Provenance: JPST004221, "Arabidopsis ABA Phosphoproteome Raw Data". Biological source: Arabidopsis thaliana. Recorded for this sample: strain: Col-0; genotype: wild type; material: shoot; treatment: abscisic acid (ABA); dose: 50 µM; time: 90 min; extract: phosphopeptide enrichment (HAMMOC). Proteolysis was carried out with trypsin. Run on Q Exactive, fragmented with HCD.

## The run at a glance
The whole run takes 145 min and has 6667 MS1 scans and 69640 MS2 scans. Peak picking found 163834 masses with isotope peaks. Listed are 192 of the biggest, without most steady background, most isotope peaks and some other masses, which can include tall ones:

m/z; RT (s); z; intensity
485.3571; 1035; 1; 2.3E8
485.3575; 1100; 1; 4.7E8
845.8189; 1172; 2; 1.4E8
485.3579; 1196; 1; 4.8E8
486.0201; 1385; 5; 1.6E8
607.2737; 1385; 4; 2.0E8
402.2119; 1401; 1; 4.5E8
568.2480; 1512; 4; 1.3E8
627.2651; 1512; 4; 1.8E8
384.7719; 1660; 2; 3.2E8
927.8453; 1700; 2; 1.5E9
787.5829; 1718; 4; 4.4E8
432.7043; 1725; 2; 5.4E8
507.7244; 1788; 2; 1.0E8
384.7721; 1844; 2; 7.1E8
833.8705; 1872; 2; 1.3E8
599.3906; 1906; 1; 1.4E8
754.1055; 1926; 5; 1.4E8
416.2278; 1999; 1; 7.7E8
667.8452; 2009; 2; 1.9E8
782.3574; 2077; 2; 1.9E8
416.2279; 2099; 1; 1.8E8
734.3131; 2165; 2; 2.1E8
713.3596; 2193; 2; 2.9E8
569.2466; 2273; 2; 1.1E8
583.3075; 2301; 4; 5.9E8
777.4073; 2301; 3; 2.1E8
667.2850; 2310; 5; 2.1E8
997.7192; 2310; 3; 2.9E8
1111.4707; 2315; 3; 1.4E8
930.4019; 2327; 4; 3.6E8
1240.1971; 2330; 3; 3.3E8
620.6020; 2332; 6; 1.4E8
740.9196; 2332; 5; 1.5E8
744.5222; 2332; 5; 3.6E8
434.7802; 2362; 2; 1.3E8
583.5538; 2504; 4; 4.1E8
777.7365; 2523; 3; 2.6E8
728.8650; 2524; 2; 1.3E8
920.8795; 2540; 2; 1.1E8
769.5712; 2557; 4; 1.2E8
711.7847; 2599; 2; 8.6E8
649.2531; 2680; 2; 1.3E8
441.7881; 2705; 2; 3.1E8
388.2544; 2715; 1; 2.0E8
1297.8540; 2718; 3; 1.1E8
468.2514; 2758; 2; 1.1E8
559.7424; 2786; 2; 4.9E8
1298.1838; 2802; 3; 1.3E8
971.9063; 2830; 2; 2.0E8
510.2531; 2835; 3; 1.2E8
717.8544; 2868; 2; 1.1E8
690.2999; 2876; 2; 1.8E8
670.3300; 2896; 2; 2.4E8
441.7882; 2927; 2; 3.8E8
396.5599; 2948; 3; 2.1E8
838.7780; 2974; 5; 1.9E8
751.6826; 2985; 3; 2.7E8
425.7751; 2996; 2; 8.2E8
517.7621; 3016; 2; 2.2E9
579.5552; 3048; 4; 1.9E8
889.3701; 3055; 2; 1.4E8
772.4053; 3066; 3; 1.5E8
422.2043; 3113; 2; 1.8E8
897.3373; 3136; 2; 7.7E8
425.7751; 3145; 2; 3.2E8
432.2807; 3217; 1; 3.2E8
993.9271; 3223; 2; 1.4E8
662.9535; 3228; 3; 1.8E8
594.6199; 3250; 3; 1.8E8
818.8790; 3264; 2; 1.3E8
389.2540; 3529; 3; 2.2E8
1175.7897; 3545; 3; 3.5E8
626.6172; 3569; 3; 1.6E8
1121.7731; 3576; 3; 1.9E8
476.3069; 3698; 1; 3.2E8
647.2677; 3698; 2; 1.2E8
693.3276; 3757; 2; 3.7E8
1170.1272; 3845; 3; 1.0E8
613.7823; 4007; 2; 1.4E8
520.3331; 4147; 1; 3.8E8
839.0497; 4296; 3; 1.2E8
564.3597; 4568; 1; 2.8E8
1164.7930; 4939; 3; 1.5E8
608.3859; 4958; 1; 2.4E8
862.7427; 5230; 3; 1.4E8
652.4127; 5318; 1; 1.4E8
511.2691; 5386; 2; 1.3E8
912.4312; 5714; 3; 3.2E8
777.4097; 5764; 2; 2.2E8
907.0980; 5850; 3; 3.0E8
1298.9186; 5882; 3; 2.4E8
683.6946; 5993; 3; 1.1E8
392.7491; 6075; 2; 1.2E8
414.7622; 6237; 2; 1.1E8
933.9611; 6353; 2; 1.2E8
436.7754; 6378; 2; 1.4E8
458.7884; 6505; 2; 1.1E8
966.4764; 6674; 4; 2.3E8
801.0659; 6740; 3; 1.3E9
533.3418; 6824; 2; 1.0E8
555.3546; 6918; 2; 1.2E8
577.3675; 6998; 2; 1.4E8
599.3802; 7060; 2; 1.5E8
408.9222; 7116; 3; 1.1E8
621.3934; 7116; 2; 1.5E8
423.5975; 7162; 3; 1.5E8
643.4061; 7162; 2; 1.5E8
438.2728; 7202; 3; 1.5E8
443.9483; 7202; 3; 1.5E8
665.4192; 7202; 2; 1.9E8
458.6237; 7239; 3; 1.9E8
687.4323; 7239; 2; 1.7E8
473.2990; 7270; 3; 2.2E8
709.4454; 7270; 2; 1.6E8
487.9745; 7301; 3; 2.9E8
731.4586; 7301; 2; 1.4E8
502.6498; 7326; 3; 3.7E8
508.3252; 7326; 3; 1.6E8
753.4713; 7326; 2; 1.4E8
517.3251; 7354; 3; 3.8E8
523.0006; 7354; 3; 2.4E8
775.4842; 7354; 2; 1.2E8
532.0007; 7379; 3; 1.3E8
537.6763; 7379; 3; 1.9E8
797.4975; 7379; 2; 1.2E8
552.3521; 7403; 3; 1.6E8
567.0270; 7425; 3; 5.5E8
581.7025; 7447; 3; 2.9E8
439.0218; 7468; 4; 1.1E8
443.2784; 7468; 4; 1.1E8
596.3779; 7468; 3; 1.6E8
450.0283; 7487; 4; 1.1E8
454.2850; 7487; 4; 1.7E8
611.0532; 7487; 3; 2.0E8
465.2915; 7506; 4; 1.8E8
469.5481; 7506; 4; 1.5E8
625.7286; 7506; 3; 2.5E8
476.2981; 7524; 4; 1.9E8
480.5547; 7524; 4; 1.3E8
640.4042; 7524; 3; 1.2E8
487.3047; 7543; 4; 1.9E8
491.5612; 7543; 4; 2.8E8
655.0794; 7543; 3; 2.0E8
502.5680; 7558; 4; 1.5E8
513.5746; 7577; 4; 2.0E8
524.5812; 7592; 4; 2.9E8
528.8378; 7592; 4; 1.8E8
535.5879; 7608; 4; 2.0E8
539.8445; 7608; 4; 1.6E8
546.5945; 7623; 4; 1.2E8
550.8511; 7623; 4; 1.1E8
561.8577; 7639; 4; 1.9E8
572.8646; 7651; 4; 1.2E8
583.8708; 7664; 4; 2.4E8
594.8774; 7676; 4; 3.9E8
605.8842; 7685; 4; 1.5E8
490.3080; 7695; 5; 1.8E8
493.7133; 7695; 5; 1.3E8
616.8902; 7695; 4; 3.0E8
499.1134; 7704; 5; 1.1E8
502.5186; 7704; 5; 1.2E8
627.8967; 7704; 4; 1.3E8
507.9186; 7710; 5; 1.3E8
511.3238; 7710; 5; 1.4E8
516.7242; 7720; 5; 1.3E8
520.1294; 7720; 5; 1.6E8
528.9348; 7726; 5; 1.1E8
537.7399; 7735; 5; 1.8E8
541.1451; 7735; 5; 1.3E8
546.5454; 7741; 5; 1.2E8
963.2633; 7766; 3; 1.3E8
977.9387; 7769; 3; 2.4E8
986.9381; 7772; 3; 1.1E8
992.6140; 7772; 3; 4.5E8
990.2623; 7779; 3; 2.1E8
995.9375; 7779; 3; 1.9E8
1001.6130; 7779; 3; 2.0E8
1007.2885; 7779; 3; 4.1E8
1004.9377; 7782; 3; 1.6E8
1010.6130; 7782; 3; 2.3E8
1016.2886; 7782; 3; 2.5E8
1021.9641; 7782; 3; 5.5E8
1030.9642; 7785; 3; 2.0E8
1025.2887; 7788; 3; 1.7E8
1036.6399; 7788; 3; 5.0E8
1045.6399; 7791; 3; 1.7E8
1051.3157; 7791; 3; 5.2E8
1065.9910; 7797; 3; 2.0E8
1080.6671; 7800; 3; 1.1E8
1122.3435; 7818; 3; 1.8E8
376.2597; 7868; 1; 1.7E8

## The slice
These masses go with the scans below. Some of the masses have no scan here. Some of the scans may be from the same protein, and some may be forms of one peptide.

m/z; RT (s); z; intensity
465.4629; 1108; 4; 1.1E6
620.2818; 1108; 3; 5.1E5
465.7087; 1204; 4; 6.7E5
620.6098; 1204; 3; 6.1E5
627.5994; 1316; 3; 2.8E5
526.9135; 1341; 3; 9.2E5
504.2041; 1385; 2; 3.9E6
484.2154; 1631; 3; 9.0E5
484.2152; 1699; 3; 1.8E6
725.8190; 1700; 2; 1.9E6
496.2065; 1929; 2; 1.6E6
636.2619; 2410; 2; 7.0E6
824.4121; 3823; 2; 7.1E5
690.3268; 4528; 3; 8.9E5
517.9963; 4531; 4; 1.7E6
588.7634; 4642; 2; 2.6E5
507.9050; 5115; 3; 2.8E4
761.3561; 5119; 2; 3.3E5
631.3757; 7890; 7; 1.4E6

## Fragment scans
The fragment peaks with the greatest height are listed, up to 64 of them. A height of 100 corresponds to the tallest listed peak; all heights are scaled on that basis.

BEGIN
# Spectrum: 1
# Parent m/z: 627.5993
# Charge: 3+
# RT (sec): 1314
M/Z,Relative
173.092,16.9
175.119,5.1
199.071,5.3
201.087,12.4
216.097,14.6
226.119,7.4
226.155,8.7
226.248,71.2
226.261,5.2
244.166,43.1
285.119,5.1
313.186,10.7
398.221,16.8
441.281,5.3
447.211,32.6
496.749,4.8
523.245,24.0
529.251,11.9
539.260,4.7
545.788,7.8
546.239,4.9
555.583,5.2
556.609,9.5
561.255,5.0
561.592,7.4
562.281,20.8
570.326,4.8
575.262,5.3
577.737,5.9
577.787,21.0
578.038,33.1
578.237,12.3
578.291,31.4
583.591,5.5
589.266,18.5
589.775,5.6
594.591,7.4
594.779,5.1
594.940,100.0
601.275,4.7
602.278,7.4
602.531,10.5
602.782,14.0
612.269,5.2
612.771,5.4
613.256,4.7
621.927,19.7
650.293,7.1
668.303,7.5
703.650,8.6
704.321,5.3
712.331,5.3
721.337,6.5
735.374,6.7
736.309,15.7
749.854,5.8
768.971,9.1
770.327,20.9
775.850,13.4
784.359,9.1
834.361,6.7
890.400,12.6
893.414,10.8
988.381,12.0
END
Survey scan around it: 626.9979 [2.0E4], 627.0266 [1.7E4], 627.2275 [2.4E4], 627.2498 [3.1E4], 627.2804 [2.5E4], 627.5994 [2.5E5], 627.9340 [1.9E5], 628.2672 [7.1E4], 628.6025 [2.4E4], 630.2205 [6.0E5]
First choice: TNS[+79.9663]FKSENPQEKS[+79.9663]PK
Estimated probability: 0.90
Runners-up: TNSFKS[+79.9663]ENPQEKS[+79.9663]PK (prob. 0.05)
The fragments leave the site open.
From: IQ domain-containing protein IQM4 (IQM4, O64851)
Fragment assignments under the best match:
244.166 y2
539.260 y4
668.303 y5
893.414 y7
447.211 y7++
612.269 y10++
749.854 y12++
216.097 b2
988.381 b8
226.155 y2-H2O
313.186 y3-H3PO4
441.281 y4-H3PO4
570.326 y5-H3PO4
650.293 y5-H2O
398.221 y7-H3PO4++
784.359 y13-H3PO4++
199.071 b2-NH3
285.119 b3-H3PO4
890.400 b8-H3PO4
770.327 b13-H3PO4++
594.940 prec-H3PO4+++
621.927 prec-NH3+++
226.119 int. PQ
612.771 y10++ 13C

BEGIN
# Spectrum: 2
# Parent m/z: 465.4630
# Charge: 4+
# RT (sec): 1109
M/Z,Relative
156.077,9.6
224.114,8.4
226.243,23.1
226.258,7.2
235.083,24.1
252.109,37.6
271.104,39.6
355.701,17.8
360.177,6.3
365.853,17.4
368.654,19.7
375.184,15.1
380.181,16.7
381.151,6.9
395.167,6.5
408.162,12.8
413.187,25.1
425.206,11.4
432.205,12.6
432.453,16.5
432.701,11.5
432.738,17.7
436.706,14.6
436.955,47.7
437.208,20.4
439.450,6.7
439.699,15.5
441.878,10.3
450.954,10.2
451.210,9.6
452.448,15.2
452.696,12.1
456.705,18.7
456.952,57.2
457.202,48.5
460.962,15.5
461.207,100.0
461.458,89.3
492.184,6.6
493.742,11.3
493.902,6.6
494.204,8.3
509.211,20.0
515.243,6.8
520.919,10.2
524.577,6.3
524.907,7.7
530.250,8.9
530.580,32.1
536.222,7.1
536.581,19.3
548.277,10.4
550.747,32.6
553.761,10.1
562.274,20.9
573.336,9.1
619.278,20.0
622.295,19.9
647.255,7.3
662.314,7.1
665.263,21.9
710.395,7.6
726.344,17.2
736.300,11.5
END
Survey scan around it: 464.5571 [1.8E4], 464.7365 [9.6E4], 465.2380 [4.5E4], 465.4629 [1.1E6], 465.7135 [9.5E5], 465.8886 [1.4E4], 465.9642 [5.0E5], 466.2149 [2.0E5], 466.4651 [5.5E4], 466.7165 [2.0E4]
First choice: NHEGALHLNHAEQHHD
Estimated probability: 0.99
From: Cysteine proteinase inhibitor 6 (CYS6, Q8H0X6)
Fragment assignments:
271.104 y2
408.162 y3
536.222 y4
665.263 y5
736.300 y6
368.654 y6++
494.204 y8++
550.747 y9++
619.278 y10++
413.187 y10+++
536.581 y14+++
436.955 y15++++
252.109 b2
381.151 b3
509.211 b5
622.295 b6
380.181 b7++
493.742 b9++
562.274 b10++
375.184 b10+++
662.314 b12++
441.878 b12+++
726.344 b13++
530.250 b14+++
647.255 y5-H2O
235.083 b2-NH3
492.184 b5-NH3
553.761 b10-NH3++
224.114 a2
460.962 prec-H2O++++
461.207 prec-NH3++++
395.167 int. EQH
437.208 y15++++ 13C
461.458 prec-NH3++++ 13C

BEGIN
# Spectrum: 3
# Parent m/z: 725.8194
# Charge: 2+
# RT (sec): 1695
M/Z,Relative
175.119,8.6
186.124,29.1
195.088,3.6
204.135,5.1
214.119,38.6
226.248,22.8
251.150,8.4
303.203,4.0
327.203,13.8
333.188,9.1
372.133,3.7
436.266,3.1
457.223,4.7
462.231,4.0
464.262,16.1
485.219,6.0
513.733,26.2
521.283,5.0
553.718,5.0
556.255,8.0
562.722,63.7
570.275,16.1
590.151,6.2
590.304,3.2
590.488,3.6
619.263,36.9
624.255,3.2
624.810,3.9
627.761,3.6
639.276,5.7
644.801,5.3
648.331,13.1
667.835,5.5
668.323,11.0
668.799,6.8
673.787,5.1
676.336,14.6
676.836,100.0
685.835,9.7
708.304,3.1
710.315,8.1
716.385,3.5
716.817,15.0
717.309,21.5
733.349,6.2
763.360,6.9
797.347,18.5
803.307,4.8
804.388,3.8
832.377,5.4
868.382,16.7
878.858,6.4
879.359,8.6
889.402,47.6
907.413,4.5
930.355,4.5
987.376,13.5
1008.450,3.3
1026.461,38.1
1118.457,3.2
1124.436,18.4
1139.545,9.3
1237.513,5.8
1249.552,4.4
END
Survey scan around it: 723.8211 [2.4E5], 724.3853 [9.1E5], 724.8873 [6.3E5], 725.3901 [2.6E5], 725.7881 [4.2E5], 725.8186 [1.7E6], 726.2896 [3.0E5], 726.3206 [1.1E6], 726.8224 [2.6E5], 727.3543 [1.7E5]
First choice: NVIHGS[+79.9663]DSVESAR
Estimated probability: 0.99
From: Nucleoside diphosphate kinase 1 (NDK1, P39207)
Fragment assignments:
175.119 y1
333.188 y3
462.231 y4
648.331 y6
763.360 y7
930.355 y8
987.376 y9
1124.436 y10
562.722 y10++
1237.513 y11
619.263 y11++
668.799 y12++
214.119 b2
327.203 b3
464.262 b4
521.283 b5
803.307 b7
1118.457 b10
832.377 y8-H3PO4
889.402 y9-H3PO4
1026.461 y10-H3PO4
513.733 y10-H3PO4++
553.718 y10-H2O++
1139.545 y11-H3PO4
570.275 y11-H3PO4++
590.304 b6-H3PO4
186.124 a2
436.266 a4
676.836 prec-H3PO4++
716.817 prec-H2O++
717.309 prec-NH3++
195.088 int. HG
251.150 int. IH

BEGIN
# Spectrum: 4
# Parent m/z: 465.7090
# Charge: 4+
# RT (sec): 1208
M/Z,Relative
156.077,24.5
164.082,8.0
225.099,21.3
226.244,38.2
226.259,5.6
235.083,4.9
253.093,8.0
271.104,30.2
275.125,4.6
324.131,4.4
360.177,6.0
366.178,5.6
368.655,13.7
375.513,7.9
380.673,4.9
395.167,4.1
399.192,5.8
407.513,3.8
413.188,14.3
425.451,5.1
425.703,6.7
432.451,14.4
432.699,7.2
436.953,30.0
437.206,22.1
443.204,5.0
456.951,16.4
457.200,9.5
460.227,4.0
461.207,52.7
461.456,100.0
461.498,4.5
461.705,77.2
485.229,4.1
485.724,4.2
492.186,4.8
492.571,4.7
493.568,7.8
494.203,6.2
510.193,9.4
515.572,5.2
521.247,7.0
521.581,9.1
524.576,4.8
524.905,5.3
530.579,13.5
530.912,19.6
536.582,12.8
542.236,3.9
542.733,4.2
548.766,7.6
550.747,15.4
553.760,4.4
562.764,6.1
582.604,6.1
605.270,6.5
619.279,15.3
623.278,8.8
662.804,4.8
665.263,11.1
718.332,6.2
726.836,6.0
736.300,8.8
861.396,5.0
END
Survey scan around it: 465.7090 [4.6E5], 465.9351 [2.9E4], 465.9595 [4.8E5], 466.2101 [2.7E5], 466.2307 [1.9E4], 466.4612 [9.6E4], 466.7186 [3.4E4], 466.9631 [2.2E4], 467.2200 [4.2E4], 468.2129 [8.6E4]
Compared with scan 2, this peptide measures about 0.98 Da heavier. Shared peaks include that scan's y6, y6++, y8++, y9++, y10++, y10+++, y14+++ and y15++++. Moved by the same mass, divided by the ion's charge: scan 2's b2 to 253.093, b5 to 510.193, b6 to 623.278, b7++ to 380.673, b10++ to 562.764.
First choice: N[+0.9840]HEGALHLNHAEQHHD
Estimated probability: 0.95
From: Cysteine proteinase inhibitor 6 (CYS6, Q8H0X6)
Fragment assignments:
271.104 y2
665.263 y5
736.300 y6
368.655 y6++
494.203 y8++
550.747 y9++
619.279 y10++
413.188 y10+++
493.568 y13+++
536.582 y14+++
436.953 y15++++
253.093 b2
510.193 b5
623.278 b6
380.673 b7++
562.764 b10++
375.513 b10+++
399.192 b11+++
662.804 b12++
726.836 b13++
530.579 b14+++
324.131 y5-H2O++
542.236 y9-NH3++
235.083 b2-H2O
492.186 b5-H2O
605.270 b6-H2O
485.229 b9-H2O++
485.724 b9-NH3++
553.760 b10-H2O++
225.099 a2
461.207 prec-H2O++++
461.456 prec-NH3++++
275.125 int. HH
395.167 int. EQH
437.206 y15++++ 13C
461.705 prec-NH3++++ 13C
530.912 b14+++ 13C
542.733 y9-NH3++ 13C

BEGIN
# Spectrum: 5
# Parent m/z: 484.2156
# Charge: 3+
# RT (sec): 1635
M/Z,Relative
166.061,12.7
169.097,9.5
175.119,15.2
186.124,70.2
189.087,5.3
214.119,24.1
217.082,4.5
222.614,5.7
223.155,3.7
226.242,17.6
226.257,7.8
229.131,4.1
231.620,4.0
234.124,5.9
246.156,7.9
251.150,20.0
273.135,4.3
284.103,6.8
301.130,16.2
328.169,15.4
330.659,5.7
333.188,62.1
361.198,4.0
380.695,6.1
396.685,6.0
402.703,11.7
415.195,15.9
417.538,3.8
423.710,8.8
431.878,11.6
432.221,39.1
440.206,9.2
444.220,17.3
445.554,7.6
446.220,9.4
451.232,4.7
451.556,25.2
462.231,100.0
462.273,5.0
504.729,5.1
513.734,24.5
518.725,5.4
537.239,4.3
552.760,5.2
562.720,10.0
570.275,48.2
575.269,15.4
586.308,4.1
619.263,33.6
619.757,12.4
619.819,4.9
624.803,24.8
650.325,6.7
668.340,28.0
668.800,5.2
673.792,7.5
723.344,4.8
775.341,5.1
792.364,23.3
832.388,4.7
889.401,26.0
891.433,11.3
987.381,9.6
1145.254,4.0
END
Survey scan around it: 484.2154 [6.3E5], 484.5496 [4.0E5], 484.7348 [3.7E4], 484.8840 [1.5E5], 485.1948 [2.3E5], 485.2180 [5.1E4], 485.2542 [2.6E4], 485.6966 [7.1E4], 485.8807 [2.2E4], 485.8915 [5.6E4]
The same neutral mass as scan 3, at another charge. A modification may sit on another residue here, which would move the fragments between the two sites. The peaks in common include scan 3's b2, y1, y3, y4, y9, y10++, y11++ and y12++.
First choice: NVIHGSDS[+79.9663]VESAR
Estimated probability: 0.90
Runners-up: NVIHGS[+79.9663]DSVESAR (prob. 0.10)
The fragments leave the site open.
From: Nucleoside diphosphate kinase 1 (NDK1, P39207)
Fragment assignments under the best match:
175.119 y1
246.156 y2
333.188 y3
462.231 y4
231.620 y4++
987.381 y9
562.720 y10++
619.263 y11++
668.800 y12++
214.119 b2
723.344 b7
229.131 y2-NH3
444.220 y4-H2O
222.614 y4-H2O++
832.388 y8-H3PO4
889.401 y9-H3PO4
513.734 y10-H3PO4++
570.275 y11-H3PO4++
792.364 b8-H3PO4
396.685 b8-H3PO4++
891.433 b9-H3PO4
446.220 b9-H3PO4++
186.124 a2
451.556 prec-H3PO4+++
189.087 int. ES-CO
217.082 int. ES
223.155 int. IH-CO
251.150 int. IH

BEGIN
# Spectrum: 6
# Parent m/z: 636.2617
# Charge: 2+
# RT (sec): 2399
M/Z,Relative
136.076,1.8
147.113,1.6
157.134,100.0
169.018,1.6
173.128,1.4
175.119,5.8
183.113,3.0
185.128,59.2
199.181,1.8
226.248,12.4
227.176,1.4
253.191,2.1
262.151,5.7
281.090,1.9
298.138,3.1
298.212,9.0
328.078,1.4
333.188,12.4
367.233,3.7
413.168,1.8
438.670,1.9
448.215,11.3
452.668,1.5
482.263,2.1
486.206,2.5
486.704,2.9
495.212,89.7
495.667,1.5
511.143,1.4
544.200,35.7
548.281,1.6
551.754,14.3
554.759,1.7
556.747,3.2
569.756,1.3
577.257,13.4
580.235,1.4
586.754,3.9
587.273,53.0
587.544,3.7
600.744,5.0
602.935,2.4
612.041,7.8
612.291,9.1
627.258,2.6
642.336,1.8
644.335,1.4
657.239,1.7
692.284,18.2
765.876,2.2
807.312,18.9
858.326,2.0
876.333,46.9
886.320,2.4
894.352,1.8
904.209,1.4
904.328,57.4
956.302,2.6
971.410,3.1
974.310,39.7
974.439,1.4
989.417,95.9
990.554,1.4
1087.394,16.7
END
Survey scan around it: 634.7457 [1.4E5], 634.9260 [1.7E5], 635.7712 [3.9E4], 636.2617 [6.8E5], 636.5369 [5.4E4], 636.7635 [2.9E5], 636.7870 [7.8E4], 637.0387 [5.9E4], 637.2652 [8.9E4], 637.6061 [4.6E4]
First choice: AILS[+79.9663]DDEDASR
Estimated probability: 0.99
From: Uncharacterized protein T9I1.1 (T9I1.1, Q9C7J0)
Fragment assignments:
175.119 y1
262.151 y2
333.188 y3
448.215 y4
577.257 y5
692.284 y6
807.312 y7
974.310 y8
1087.394 y9
544.200 y9++
600.744 y10++
185.128 b2
298.212 b3
580.235 b5
876.333 y8-H3PO4
956.302 y8-H2O
438.670 y8-H3PO4++
989.417 y9-H3PO4
495.212 y9-H3PO4++
551.754 y10-H3PO4++
367.233 b4-H3PO4
482.263 b5-H3PO4
157.134 a2
587.273 prec-H3PO4++
627.258 prec-H2O++
199.181 int. IL-CO
227.176 int. IL
281.090 int. LS[+79.9663]
511.143 int. LS[+79.9663]DD

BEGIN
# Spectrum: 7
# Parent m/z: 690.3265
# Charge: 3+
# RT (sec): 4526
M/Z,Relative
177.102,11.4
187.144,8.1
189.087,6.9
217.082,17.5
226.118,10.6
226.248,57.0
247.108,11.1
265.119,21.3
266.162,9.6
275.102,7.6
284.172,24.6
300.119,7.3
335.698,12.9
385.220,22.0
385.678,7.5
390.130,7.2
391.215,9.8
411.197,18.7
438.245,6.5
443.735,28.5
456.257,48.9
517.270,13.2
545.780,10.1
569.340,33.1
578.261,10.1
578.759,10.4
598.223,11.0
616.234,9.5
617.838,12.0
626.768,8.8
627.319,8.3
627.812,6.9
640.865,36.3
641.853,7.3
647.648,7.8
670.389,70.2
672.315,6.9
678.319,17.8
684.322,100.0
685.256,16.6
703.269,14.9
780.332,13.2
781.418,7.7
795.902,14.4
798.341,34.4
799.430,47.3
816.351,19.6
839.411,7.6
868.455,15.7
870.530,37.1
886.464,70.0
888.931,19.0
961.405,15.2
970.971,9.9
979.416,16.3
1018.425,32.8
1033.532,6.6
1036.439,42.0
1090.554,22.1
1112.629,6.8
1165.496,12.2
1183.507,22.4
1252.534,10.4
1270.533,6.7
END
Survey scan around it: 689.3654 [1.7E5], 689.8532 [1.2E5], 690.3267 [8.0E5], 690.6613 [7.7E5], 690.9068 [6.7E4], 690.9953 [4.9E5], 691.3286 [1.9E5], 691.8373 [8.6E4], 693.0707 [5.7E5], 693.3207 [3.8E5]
First choice: EYDAHSIYGFSETIATHK
Estimated probability: 0.99
From: Alpha-xylosidase 1 (XYL1, Q9S7Y7)
Fragment assignments:
284.172 y2
385.220 y3
456.257 y4
569.340 y5
670.389 y6
335.698 y6++
799.430 y7
886.464 y8
443.735 y8++
1033.532 y9
517.270 y9++
1090.554 y10
545.780 y10++
795.902 y14++
888.931 y16++
616.234 b5
703.269 b6
816.351 b7
979.416 b8
1036.439 b9
1183.507 b10
1270.533 b11
266.162 y2-H2O
438.245 y4-H2O
781.418 y7-H2O
391.215 y7-H2O++
868.455 y8-H2O
275.102 b2-H2O
390.130 b3-H2O
598.223 b5-H2O
685.256 b6-H2O
798.341 b7-H2O
961.405 b8-H2O
1018.425 b9-H2O
1165.496 b10-H2O
1252.534 b11-H2O
626.768 b11-H2O++
265.119 a2
684.322 prec-H2O+++
189.087 int. SE-CO
217.082 int. SE

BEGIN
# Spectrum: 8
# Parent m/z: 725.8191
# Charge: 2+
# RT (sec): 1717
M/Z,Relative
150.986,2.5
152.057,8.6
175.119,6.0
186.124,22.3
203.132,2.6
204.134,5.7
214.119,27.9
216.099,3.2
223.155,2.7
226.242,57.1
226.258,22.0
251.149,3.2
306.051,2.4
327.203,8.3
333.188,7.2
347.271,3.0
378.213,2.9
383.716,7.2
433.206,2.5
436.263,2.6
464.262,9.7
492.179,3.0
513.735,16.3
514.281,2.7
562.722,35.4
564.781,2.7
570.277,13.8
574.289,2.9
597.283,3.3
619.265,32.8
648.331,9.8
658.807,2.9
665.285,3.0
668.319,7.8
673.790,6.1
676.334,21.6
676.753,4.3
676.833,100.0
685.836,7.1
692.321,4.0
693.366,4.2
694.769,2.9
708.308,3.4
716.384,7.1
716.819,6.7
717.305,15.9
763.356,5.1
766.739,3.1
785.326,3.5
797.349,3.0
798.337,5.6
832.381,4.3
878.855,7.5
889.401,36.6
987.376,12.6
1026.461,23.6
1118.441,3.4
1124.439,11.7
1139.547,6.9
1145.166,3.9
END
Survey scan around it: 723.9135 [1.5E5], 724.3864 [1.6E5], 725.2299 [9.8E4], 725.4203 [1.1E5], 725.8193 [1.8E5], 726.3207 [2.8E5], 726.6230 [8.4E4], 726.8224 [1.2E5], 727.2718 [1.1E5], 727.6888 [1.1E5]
Same precursor as scan 3 and at about the same time. Recurring here: scan 3's y1, y3, y6, y7, y9, y10, y10++ and y11++.
First choice: NVIHGS[+79.9663]DSVESAR
Estimated probability: 0.99
From: Nucleoside diphosphate kinase 1 (NDK1, P39207)
Fragment assignments:
175.119 y1
333.188 y3
648.331 y6
763.356 y7
987.376 y9
1124.439 y10
562.722 y10++
619.265 y11++
214.119 b2
327.203 b3
464.262 b4
1118.441 b10
832.381 y8-H3PO4
889.401 y9-H3PO4
1026.461 y10-H3PO4
513.735 y10-H3PO4++
1139.547 y11-H3PO4
570.277 y11-H3PO4++
186.124 a2
436.263 a4
676.833 prec-H3PO4++
716.819 prec-H2O++
717.305 prec-NH3++
223.155 int. IH-CO
251.149 int. IH

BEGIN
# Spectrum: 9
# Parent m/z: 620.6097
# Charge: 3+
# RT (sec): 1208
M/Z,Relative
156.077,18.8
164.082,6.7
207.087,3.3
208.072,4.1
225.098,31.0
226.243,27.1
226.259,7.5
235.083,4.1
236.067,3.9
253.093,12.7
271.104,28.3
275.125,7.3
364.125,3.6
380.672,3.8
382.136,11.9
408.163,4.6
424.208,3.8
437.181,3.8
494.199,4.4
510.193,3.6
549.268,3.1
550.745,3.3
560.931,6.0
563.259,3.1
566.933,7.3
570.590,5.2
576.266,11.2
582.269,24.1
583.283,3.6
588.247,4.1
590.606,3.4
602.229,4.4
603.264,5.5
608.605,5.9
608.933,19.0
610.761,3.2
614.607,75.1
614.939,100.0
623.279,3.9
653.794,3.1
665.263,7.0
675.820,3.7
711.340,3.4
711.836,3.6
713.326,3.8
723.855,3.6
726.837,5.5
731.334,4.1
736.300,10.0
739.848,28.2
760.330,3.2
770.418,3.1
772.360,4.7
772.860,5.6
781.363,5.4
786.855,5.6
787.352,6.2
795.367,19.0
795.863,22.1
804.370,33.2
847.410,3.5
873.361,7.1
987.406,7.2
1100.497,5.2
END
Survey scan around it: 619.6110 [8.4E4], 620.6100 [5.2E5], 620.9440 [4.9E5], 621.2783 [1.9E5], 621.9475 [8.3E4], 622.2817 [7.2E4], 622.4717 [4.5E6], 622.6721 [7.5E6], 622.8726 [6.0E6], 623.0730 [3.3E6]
The same neutral mass as scan 4, at another charge and at about the same time. The peaks in common include that scan's b6, b7++, b13++, y2, y5, y6, y8++ and y9++.
First choice: N[+0.9840]HEGALHLNHAEQHHD
Estimated probability: 0.98
From: Cysteine proteinase inhibitor 6 (CYS6, Q8H0X6)
Fragment assignments:
271.104 y2
408.163 y3
665.263 y5
736.300 y6
873.361 y7
437.181 y7++
987.406 y8
494.199 y8++
1100.497 y9
550.745 y9++
675.820 y11++
711.340 y12++
739.848 y13++
804.370 y14++
582.269 y15+++
253.093 b2
382.136 b3
510.193 b5
623.279 b6
760.330 b7
380.672 b7++
726.837 b13++
795.367 b14++
610.761 y10-NH3++
731.334 y13-NH3++
795.863 y14-NH3++
235.083 b2-H2O
236.067 b2-NH3
364.125 b3-H2O
653.794 b12-H2O++
786.855 b14-NH3++
225.098 a2
614.607 prec-H2O+++
614.939 prec-NH3+++
275.125 int. HH
711.836 y12++ 13C
787.352 b14-NH3++ 13C

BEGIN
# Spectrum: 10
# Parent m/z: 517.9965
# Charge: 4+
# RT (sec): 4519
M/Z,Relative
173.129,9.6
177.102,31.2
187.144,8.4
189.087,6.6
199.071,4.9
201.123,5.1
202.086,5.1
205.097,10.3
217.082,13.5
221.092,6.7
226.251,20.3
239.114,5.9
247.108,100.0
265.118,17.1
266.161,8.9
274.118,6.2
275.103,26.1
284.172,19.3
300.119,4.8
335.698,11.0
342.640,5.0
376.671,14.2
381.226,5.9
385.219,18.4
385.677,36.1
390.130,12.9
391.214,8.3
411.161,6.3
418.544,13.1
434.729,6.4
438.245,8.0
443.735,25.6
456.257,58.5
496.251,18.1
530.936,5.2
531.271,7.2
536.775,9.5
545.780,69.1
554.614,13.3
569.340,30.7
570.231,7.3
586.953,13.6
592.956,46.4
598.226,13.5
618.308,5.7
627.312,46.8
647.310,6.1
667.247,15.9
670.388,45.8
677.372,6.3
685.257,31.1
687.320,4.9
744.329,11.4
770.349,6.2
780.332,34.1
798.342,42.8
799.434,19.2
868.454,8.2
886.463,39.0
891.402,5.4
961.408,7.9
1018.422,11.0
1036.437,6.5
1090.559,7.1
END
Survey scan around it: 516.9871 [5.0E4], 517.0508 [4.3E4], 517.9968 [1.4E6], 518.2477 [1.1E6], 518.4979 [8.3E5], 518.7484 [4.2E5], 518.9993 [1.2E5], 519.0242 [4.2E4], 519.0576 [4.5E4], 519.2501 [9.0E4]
Same neutral mass as scan 7, at another charge and at about the same time. The peaks in common include scan 7's y5, y6, y6++, y7, y8, y8++, y10 and y10++.
First choice: EYDAHSIYGFSETIATHK
Estimated probability: 0.99
From: Alpha-xylosidase 1 (XYL1, Q9S7Y7)
Fragment assignments:
284.172 y2
385.219 y3
456.257 y4
569.340 y5
670.388 y6
335.698 y6++
799.434 y7
886.463 y8
443.735 y8++
1090.559 y10
545.780 y10++
627.312 y11++
418.544 y11+++
530.936 y14+++
554.614 y15+++
592.956 y16+++
647.310 y17+++
1036.437 b9
266.161 y2-H2O
438.245 y4-H2O
391.214 y7-H2O++
868.454 y8-H2O
434.729 y8-H2O++
536.775 y10-H2O++
618.308 y11-H2O++
275.103 b2-H2O
390.130 b3-H2O
598.226 b5-H2O
685.257 b6-H2O
798.342 b7-H2O
961.408 b8-H2O
1018.422 b9-H2O
265.118 a2
173.129 int. SI-CO
177.102 int. GF-CO
189.087 int. SE-CO
199.071 int. SE-H2O
201.123 int. SI
205.097 int. GF
217.082 int. SE
221.092 int. YG
239.114 int. TH
411.161 int. DAHS
531.271 y14+++ 13C

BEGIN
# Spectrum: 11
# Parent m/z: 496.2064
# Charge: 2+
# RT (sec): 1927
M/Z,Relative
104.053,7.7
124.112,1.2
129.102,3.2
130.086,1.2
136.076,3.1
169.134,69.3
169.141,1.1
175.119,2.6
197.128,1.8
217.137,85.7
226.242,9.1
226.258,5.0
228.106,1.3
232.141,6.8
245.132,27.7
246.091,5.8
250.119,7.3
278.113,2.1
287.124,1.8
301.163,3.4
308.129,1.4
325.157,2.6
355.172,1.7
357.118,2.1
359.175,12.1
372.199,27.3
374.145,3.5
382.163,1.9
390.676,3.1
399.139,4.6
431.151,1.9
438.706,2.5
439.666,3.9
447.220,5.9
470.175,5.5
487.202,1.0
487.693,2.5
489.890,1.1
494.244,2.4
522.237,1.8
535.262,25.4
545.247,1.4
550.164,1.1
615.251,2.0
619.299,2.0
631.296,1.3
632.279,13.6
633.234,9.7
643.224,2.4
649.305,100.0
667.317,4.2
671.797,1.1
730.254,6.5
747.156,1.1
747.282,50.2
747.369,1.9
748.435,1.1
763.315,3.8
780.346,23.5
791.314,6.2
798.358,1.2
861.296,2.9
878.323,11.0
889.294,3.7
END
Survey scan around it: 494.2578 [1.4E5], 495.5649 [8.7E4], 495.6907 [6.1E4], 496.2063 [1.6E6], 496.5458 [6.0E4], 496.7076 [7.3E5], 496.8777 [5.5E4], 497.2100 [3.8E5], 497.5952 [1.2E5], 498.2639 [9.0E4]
First choice: LMNYAS[+79.9663]GR
Estimated probability: 0.99
From: Uncharacterized protein T9I1.1 (T9I1.1, Q9C7J0)
Fragment assignments:
175.119 y1
232.141 y2
399.139 y3
470.175 y4
633.234 y5
747.282 y6
374.145 y6++
878.323 y7
439.666 y7++
245.132 b2
359.175 b3
522.237 b4
301.163 y3-H3PO4
372.199 y4-H3PO4
535.262 y5-H3PO4
649.305 y6-H3PO4
730.254 y6-NH3
325.157 y6-H3PO4++
780.346 y7-H3PO4
861.296 y7-NH3
390.676 y7-H3PO4++
431.151 y7-NH3++
217.137 a2
494.244 a4
447.220 prec-H3PO4++
487.202 prec-H2O++
487.693 prec-NH3++
246.091 int. MN
250.119 int. NY-CO
278.113 int. NY
104.053 Imm-M
136.076 Imm-Y

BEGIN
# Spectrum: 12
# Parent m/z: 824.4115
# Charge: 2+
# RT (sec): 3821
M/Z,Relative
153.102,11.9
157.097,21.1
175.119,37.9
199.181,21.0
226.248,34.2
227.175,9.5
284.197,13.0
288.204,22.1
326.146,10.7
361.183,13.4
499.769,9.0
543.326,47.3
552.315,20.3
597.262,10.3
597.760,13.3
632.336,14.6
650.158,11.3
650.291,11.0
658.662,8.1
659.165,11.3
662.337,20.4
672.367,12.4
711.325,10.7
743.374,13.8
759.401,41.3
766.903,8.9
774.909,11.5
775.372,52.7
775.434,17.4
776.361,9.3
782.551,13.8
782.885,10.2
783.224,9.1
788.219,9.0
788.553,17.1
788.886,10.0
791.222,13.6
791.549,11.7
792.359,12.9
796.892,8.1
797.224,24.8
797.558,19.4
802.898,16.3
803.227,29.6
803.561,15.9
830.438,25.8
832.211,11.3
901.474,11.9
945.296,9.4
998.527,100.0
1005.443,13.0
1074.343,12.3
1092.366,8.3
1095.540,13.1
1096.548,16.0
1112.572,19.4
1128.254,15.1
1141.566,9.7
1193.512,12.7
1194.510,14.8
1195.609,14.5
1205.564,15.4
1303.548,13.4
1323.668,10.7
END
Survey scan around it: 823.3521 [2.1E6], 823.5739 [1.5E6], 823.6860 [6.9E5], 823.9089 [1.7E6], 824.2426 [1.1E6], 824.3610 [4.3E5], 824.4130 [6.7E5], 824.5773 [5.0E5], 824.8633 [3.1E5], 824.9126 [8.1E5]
First choice: IIGAT[+79.9663]NPAASEPGTIR
Estimated probability: 0.99
From: Nucleoside diphosphate kinase 1 (NDK1, P39207)
Fragment assignments:
175.119 y1
288.204 y2
543.326 y5
672.367 y6
759.401 y7
830.438 y8
901.474 y9
998.527 y10
499.769 y10++
1112.572 y11
711.325 y14++
227.175 b2
284.197 b3
650.291 b6
1095.540 y11-NH3
1195.609 y12-H3PO4
1323.668 y14-H3PO4
662.337 y14-H3PO4++
552.315 b6-H3PO4
199.181 a2
1096.548 y11-NH3 13C

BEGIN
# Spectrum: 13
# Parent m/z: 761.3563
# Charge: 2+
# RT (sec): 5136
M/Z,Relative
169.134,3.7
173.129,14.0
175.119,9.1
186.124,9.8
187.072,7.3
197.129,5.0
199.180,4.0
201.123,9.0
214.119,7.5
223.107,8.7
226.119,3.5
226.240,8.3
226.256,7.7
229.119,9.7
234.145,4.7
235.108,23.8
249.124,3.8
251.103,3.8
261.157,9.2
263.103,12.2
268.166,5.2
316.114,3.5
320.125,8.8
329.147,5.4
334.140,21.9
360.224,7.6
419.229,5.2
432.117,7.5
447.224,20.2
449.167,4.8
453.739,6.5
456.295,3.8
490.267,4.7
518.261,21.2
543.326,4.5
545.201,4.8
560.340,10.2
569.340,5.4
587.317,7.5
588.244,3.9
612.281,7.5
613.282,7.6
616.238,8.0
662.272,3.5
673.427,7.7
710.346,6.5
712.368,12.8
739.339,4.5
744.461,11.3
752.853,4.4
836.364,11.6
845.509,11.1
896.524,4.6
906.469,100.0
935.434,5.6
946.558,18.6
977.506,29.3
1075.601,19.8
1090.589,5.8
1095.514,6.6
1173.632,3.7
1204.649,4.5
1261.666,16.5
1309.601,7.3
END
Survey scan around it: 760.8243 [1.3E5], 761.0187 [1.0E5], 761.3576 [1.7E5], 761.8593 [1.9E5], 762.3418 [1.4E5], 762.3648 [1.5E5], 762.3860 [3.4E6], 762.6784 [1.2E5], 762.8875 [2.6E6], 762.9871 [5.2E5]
First choice: SYT[+79.9663]LAPVYEAATR
Estimated probability: 0.98
From: Uncharacterized protein T9I1.1 (T9I1.1, Q9C7J0)
Fragment assignments:
175.119 y1
710.346 y6
906.469 y8
453.739 y8++
977.506 y9
1090.589 y10
251.103 b2
432.117 b3
545.201 b4
616.238 b5
1173.632 y11-H3PO4
587.317 y11-H3PO4++
334.140 b3-H3PO4
447.224 b4-H3PO4
518.261 b5-H3PO4
223.107 a2
588.244 a5
712.368 prec-H3PO4++
169.134 int. PV-CO
197.129 int. PV
268.166 int. APV

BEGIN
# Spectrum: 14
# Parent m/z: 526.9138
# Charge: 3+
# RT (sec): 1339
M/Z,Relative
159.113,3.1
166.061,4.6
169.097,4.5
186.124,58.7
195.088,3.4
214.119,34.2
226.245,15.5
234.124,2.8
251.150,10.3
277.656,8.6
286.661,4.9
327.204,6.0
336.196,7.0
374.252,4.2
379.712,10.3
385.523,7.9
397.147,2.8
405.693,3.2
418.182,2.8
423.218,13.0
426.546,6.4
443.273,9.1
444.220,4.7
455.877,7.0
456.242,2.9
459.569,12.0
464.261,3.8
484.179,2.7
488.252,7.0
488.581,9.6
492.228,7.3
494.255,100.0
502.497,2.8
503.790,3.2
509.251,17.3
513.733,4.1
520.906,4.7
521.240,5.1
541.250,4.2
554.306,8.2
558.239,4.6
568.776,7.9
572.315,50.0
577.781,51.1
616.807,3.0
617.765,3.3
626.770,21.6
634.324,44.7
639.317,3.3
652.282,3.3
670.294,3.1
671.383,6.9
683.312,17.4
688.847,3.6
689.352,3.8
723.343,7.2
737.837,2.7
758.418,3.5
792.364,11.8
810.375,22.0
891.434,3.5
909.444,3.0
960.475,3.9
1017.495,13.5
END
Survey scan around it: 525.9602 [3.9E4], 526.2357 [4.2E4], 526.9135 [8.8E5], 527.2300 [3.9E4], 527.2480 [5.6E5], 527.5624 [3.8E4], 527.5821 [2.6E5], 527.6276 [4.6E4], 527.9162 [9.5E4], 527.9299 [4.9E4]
Compared with scan 5, the neutral mass is about 128.09 Da heavier. The peaks in common include scan 5's b2 and b7. Shifted by that mass, divided by the ion's charge: that scan's y2 to 374.252 (y3 here), y10++ to 626.770 (y11++ here), y11++ to 683.312 (y12++ here).
First choice: NVIHGSDSVES[+79.9663]ARK
Estimated probability: 0.99
From: Nucleoside diphosphate kinase 1 (NDK1, P39207)
Fragment assignments:
374.252 y3
541.250 y4
670.294 y5
558.239 y10++
626.770 y11++
418.182 y11+++
683.312 y12++
455.877 y12+++
214.119 b2
327.204 b3
464.261 b4
723.343 b7
810.375 b8
405.693 b8++
909.444 b9
443.273 y4-H3PO4
572.315 y5-H3PO4
652.282 y5-H2O
286.661 y5-H3PO4++
671.383 y6-H3PO4
336.196 y6-H3PO4++
758.418 y7-H3PO4
379.712 y7-H3PO4++
960.475 y9-H3PO4
1017.495 y10-H3PO4
509.251 y10-H3PO4++
577.781 y11-H3PO4++
617.765 y11-H2O++
634.324 y12-H3PO4++
792.364 b8-H2O
891.434 b9-H2O
186.124 a2
494.255 prec-H3PO4+++
520.906 prec-H2O+++
521.240 prec-NH3+++
195.088 int. HG
251.150 int. IH
397.147 int. HGSD

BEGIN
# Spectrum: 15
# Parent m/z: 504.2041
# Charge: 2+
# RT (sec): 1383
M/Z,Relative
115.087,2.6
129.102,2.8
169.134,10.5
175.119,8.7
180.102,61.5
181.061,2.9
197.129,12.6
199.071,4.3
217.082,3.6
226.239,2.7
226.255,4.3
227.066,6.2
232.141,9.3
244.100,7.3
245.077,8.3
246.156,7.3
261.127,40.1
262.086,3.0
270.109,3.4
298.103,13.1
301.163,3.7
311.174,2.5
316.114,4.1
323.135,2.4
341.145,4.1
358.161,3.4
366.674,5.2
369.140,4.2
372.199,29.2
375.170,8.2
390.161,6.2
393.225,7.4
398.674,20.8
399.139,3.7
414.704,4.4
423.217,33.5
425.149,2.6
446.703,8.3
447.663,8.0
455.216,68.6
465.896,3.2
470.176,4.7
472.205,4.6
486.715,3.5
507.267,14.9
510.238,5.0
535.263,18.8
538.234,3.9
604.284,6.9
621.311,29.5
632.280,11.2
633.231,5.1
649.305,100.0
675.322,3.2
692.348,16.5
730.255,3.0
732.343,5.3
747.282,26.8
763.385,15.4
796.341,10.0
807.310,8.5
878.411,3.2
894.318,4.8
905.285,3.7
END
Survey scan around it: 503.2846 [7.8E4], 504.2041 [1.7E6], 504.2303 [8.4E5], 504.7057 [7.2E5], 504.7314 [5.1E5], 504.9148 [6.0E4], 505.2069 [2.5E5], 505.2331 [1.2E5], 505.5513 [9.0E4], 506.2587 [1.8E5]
Against scan 11, the neutral mass is about 16.00 Da heavier. The peaks in common include that scan's y1, y2, y3, y4 and y6. Shifted by that mass, divided by the ion's charge: that scan's b2 to 261.127, b3 to 375.170, b4 to 538.234, y7 to 894.318, y7++ to 447.663.
First choice: LM[+15.9949]NYAS[+79.9663]GR
Estimated probability: 0.99
From: Uncharacterized protein T9I1.1 (T9I1.1, Q9C7J0)
Fragment assignments:
175.119 y1
232.141 y2
399.139 y3
470.176 y4
747.282 y6
894.318 y7
447.663 y7++
261.127 b2
375.170 b3
538.234 b4
301.163 y3-H3PO4
372.199 y4-H3PO4
535.263 y5-H3PO4
649.305 y6-H3PO4
730.255 y6-NH3
796.341 y7-H3PO4
398.674 y7-H3PO4++
197.129 b2-CH4SO
311.174 b3-CH4SO
510.238 a4
455.216 prec-H3PO4++
472.205 prec-CH4SO++
262.086 int. M[+15.9949]N
425.149 int. M[+15.9949]NY
Probably mixed in: EDAANNFAR, charge 2, m/z 504.23; its peaks: b2 245.077, y2 246.156, b3 316.114, y3 393.225, y4 507.267, y5 621.311, y6 692.348, y7 763.385, y8 878.411

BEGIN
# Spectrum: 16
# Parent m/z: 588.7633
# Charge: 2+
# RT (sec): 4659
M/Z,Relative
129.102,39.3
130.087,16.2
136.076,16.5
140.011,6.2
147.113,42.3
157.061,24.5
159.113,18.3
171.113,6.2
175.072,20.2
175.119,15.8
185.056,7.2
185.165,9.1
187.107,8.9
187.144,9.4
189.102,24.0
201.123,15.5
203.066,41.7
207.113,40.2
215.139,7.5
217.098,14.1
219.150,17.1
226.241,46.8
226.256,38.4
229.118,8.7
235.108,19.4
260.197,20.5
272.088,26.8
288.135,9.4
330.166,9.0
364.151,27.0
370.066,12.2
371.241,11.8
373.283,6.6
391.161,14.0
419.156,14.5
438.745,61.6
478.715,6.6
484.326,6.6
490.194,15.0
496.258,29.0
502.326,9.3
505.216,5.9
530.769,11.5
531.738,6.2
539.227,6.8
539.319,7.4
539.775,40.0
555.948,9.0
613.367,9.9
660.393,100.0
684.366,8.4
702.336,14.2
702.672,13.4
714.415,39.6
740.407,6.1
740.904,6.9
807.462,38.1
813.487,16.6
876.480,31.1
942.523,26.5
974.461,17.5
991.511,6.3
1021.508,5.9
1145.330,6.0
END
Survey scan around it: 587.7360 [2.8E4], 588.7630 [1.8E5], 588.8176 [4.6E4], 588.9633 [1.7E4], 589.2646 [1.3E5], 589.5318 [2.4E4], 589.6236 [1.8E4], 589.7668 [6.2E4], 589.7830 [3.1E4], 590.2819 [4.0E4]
First choice: SDS[+79.9663]FASEIIK
Estimated probability: 0.99
From: L-type lectin-domain containing receptor kinase VIII.1 (LECRK81, Q9LFH9)
Fragment assignments:
147.113 y1
260.197 y2
373.283 y3
502.326 y4
660.393 y6
807.462 y7
974.461 y8
203.066 b2
370.066 b3
129.102 y1-H2O
130.087 y1-NH3
876.480 y8-H3PO4
438.745 y8-H3PO4++
991.511 y9-H3PO4
496.258 y9-H3PO4++
185.056 b2-H2O
272.088 b3-H3PO4
419.156 b4-H3PO4
490.194 b5-H3PO4
175.072 a2
539.775 prec-H3PO4++
330.166 int. SEI

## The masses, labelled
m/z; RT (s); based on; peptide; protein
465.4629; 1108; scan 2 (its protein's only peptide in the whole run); NHEGALHLNHAEQHHD; CYS6 (rests on one peptide)
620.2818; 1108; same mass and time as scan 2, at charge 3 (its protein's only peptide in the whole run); NHEGALHLNHAEQHHD; CYS6 (rests on one peptide)
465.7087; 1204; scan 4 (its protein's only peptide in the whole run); N[+0.9840]HEGALHLNHAEQHHD; CYS6 (rests on one peptide)
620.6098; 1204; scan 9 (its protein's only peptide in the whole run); N[+0.9840]HEGALHLNHAEQHHD; CYS6 (rests on one peptide)
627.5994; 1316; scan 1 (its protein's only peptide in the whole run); TNS[+79.9663]FKSENPQEKS[+79.9663]PK (site uncertain); IQM4 (rests on one peptide)
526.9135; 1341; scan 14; NVIHGSDSVES[+79.9663]ARK; NDK1
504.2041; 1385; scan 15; LM[+15.9949]NYAS[+79.9663]GR; T9I1.1
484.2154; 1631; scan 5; NVIHGSDS[+79.9663]VESAR (site uncertain); NDK1
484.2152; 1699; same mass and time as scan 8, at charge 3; NVIHGS[+79.9663]DSVESAR; NDK1
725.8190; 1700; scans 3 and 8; NVIHGS[+79.9663]DSVESAR; NDK1
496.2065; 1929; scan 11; LMNYAS[+79.9663]GR; T9I1.1
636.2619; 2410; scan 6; AILS[+79.9663]DDEDASR; T9I1.1
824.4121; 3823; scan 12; IIGAT[+79.9663]NPAASEPGTIR; NDK1
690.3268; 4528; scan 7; EYDAHSIYGFSETIATHK; XYL1
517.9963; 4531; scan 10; EYDAHSIYGFSETIATHK; XYL1
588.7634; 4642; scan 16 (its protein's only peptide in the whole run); SDS[+79.9663]FASEIIK; LECRK81 (rests on one peptide)
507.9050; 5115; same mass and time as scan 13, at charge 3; SYT[+79.9663]LAPVYEAATR; T9I1.1
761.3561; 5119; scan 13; SYT[+79.9663]LAPVYEAATR; T9I1.1
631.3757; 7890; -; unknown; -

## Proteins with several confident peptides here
- Scans 3, 5, 8, 12 and 14: 3 peptides of Nucleoside diphosphate kinase 1 (NDK1, P39207). These scans cover residues 87-102 and 112-125 of its 149 residues.
- Scans 6, 11, 13 and 15: 3 peptides of Uncharacterized protein T9I1.1 (T9I1.1, Q9C7J0). These scans cover residues 347-357, 898-905 and 948-960 of its 1028 residues.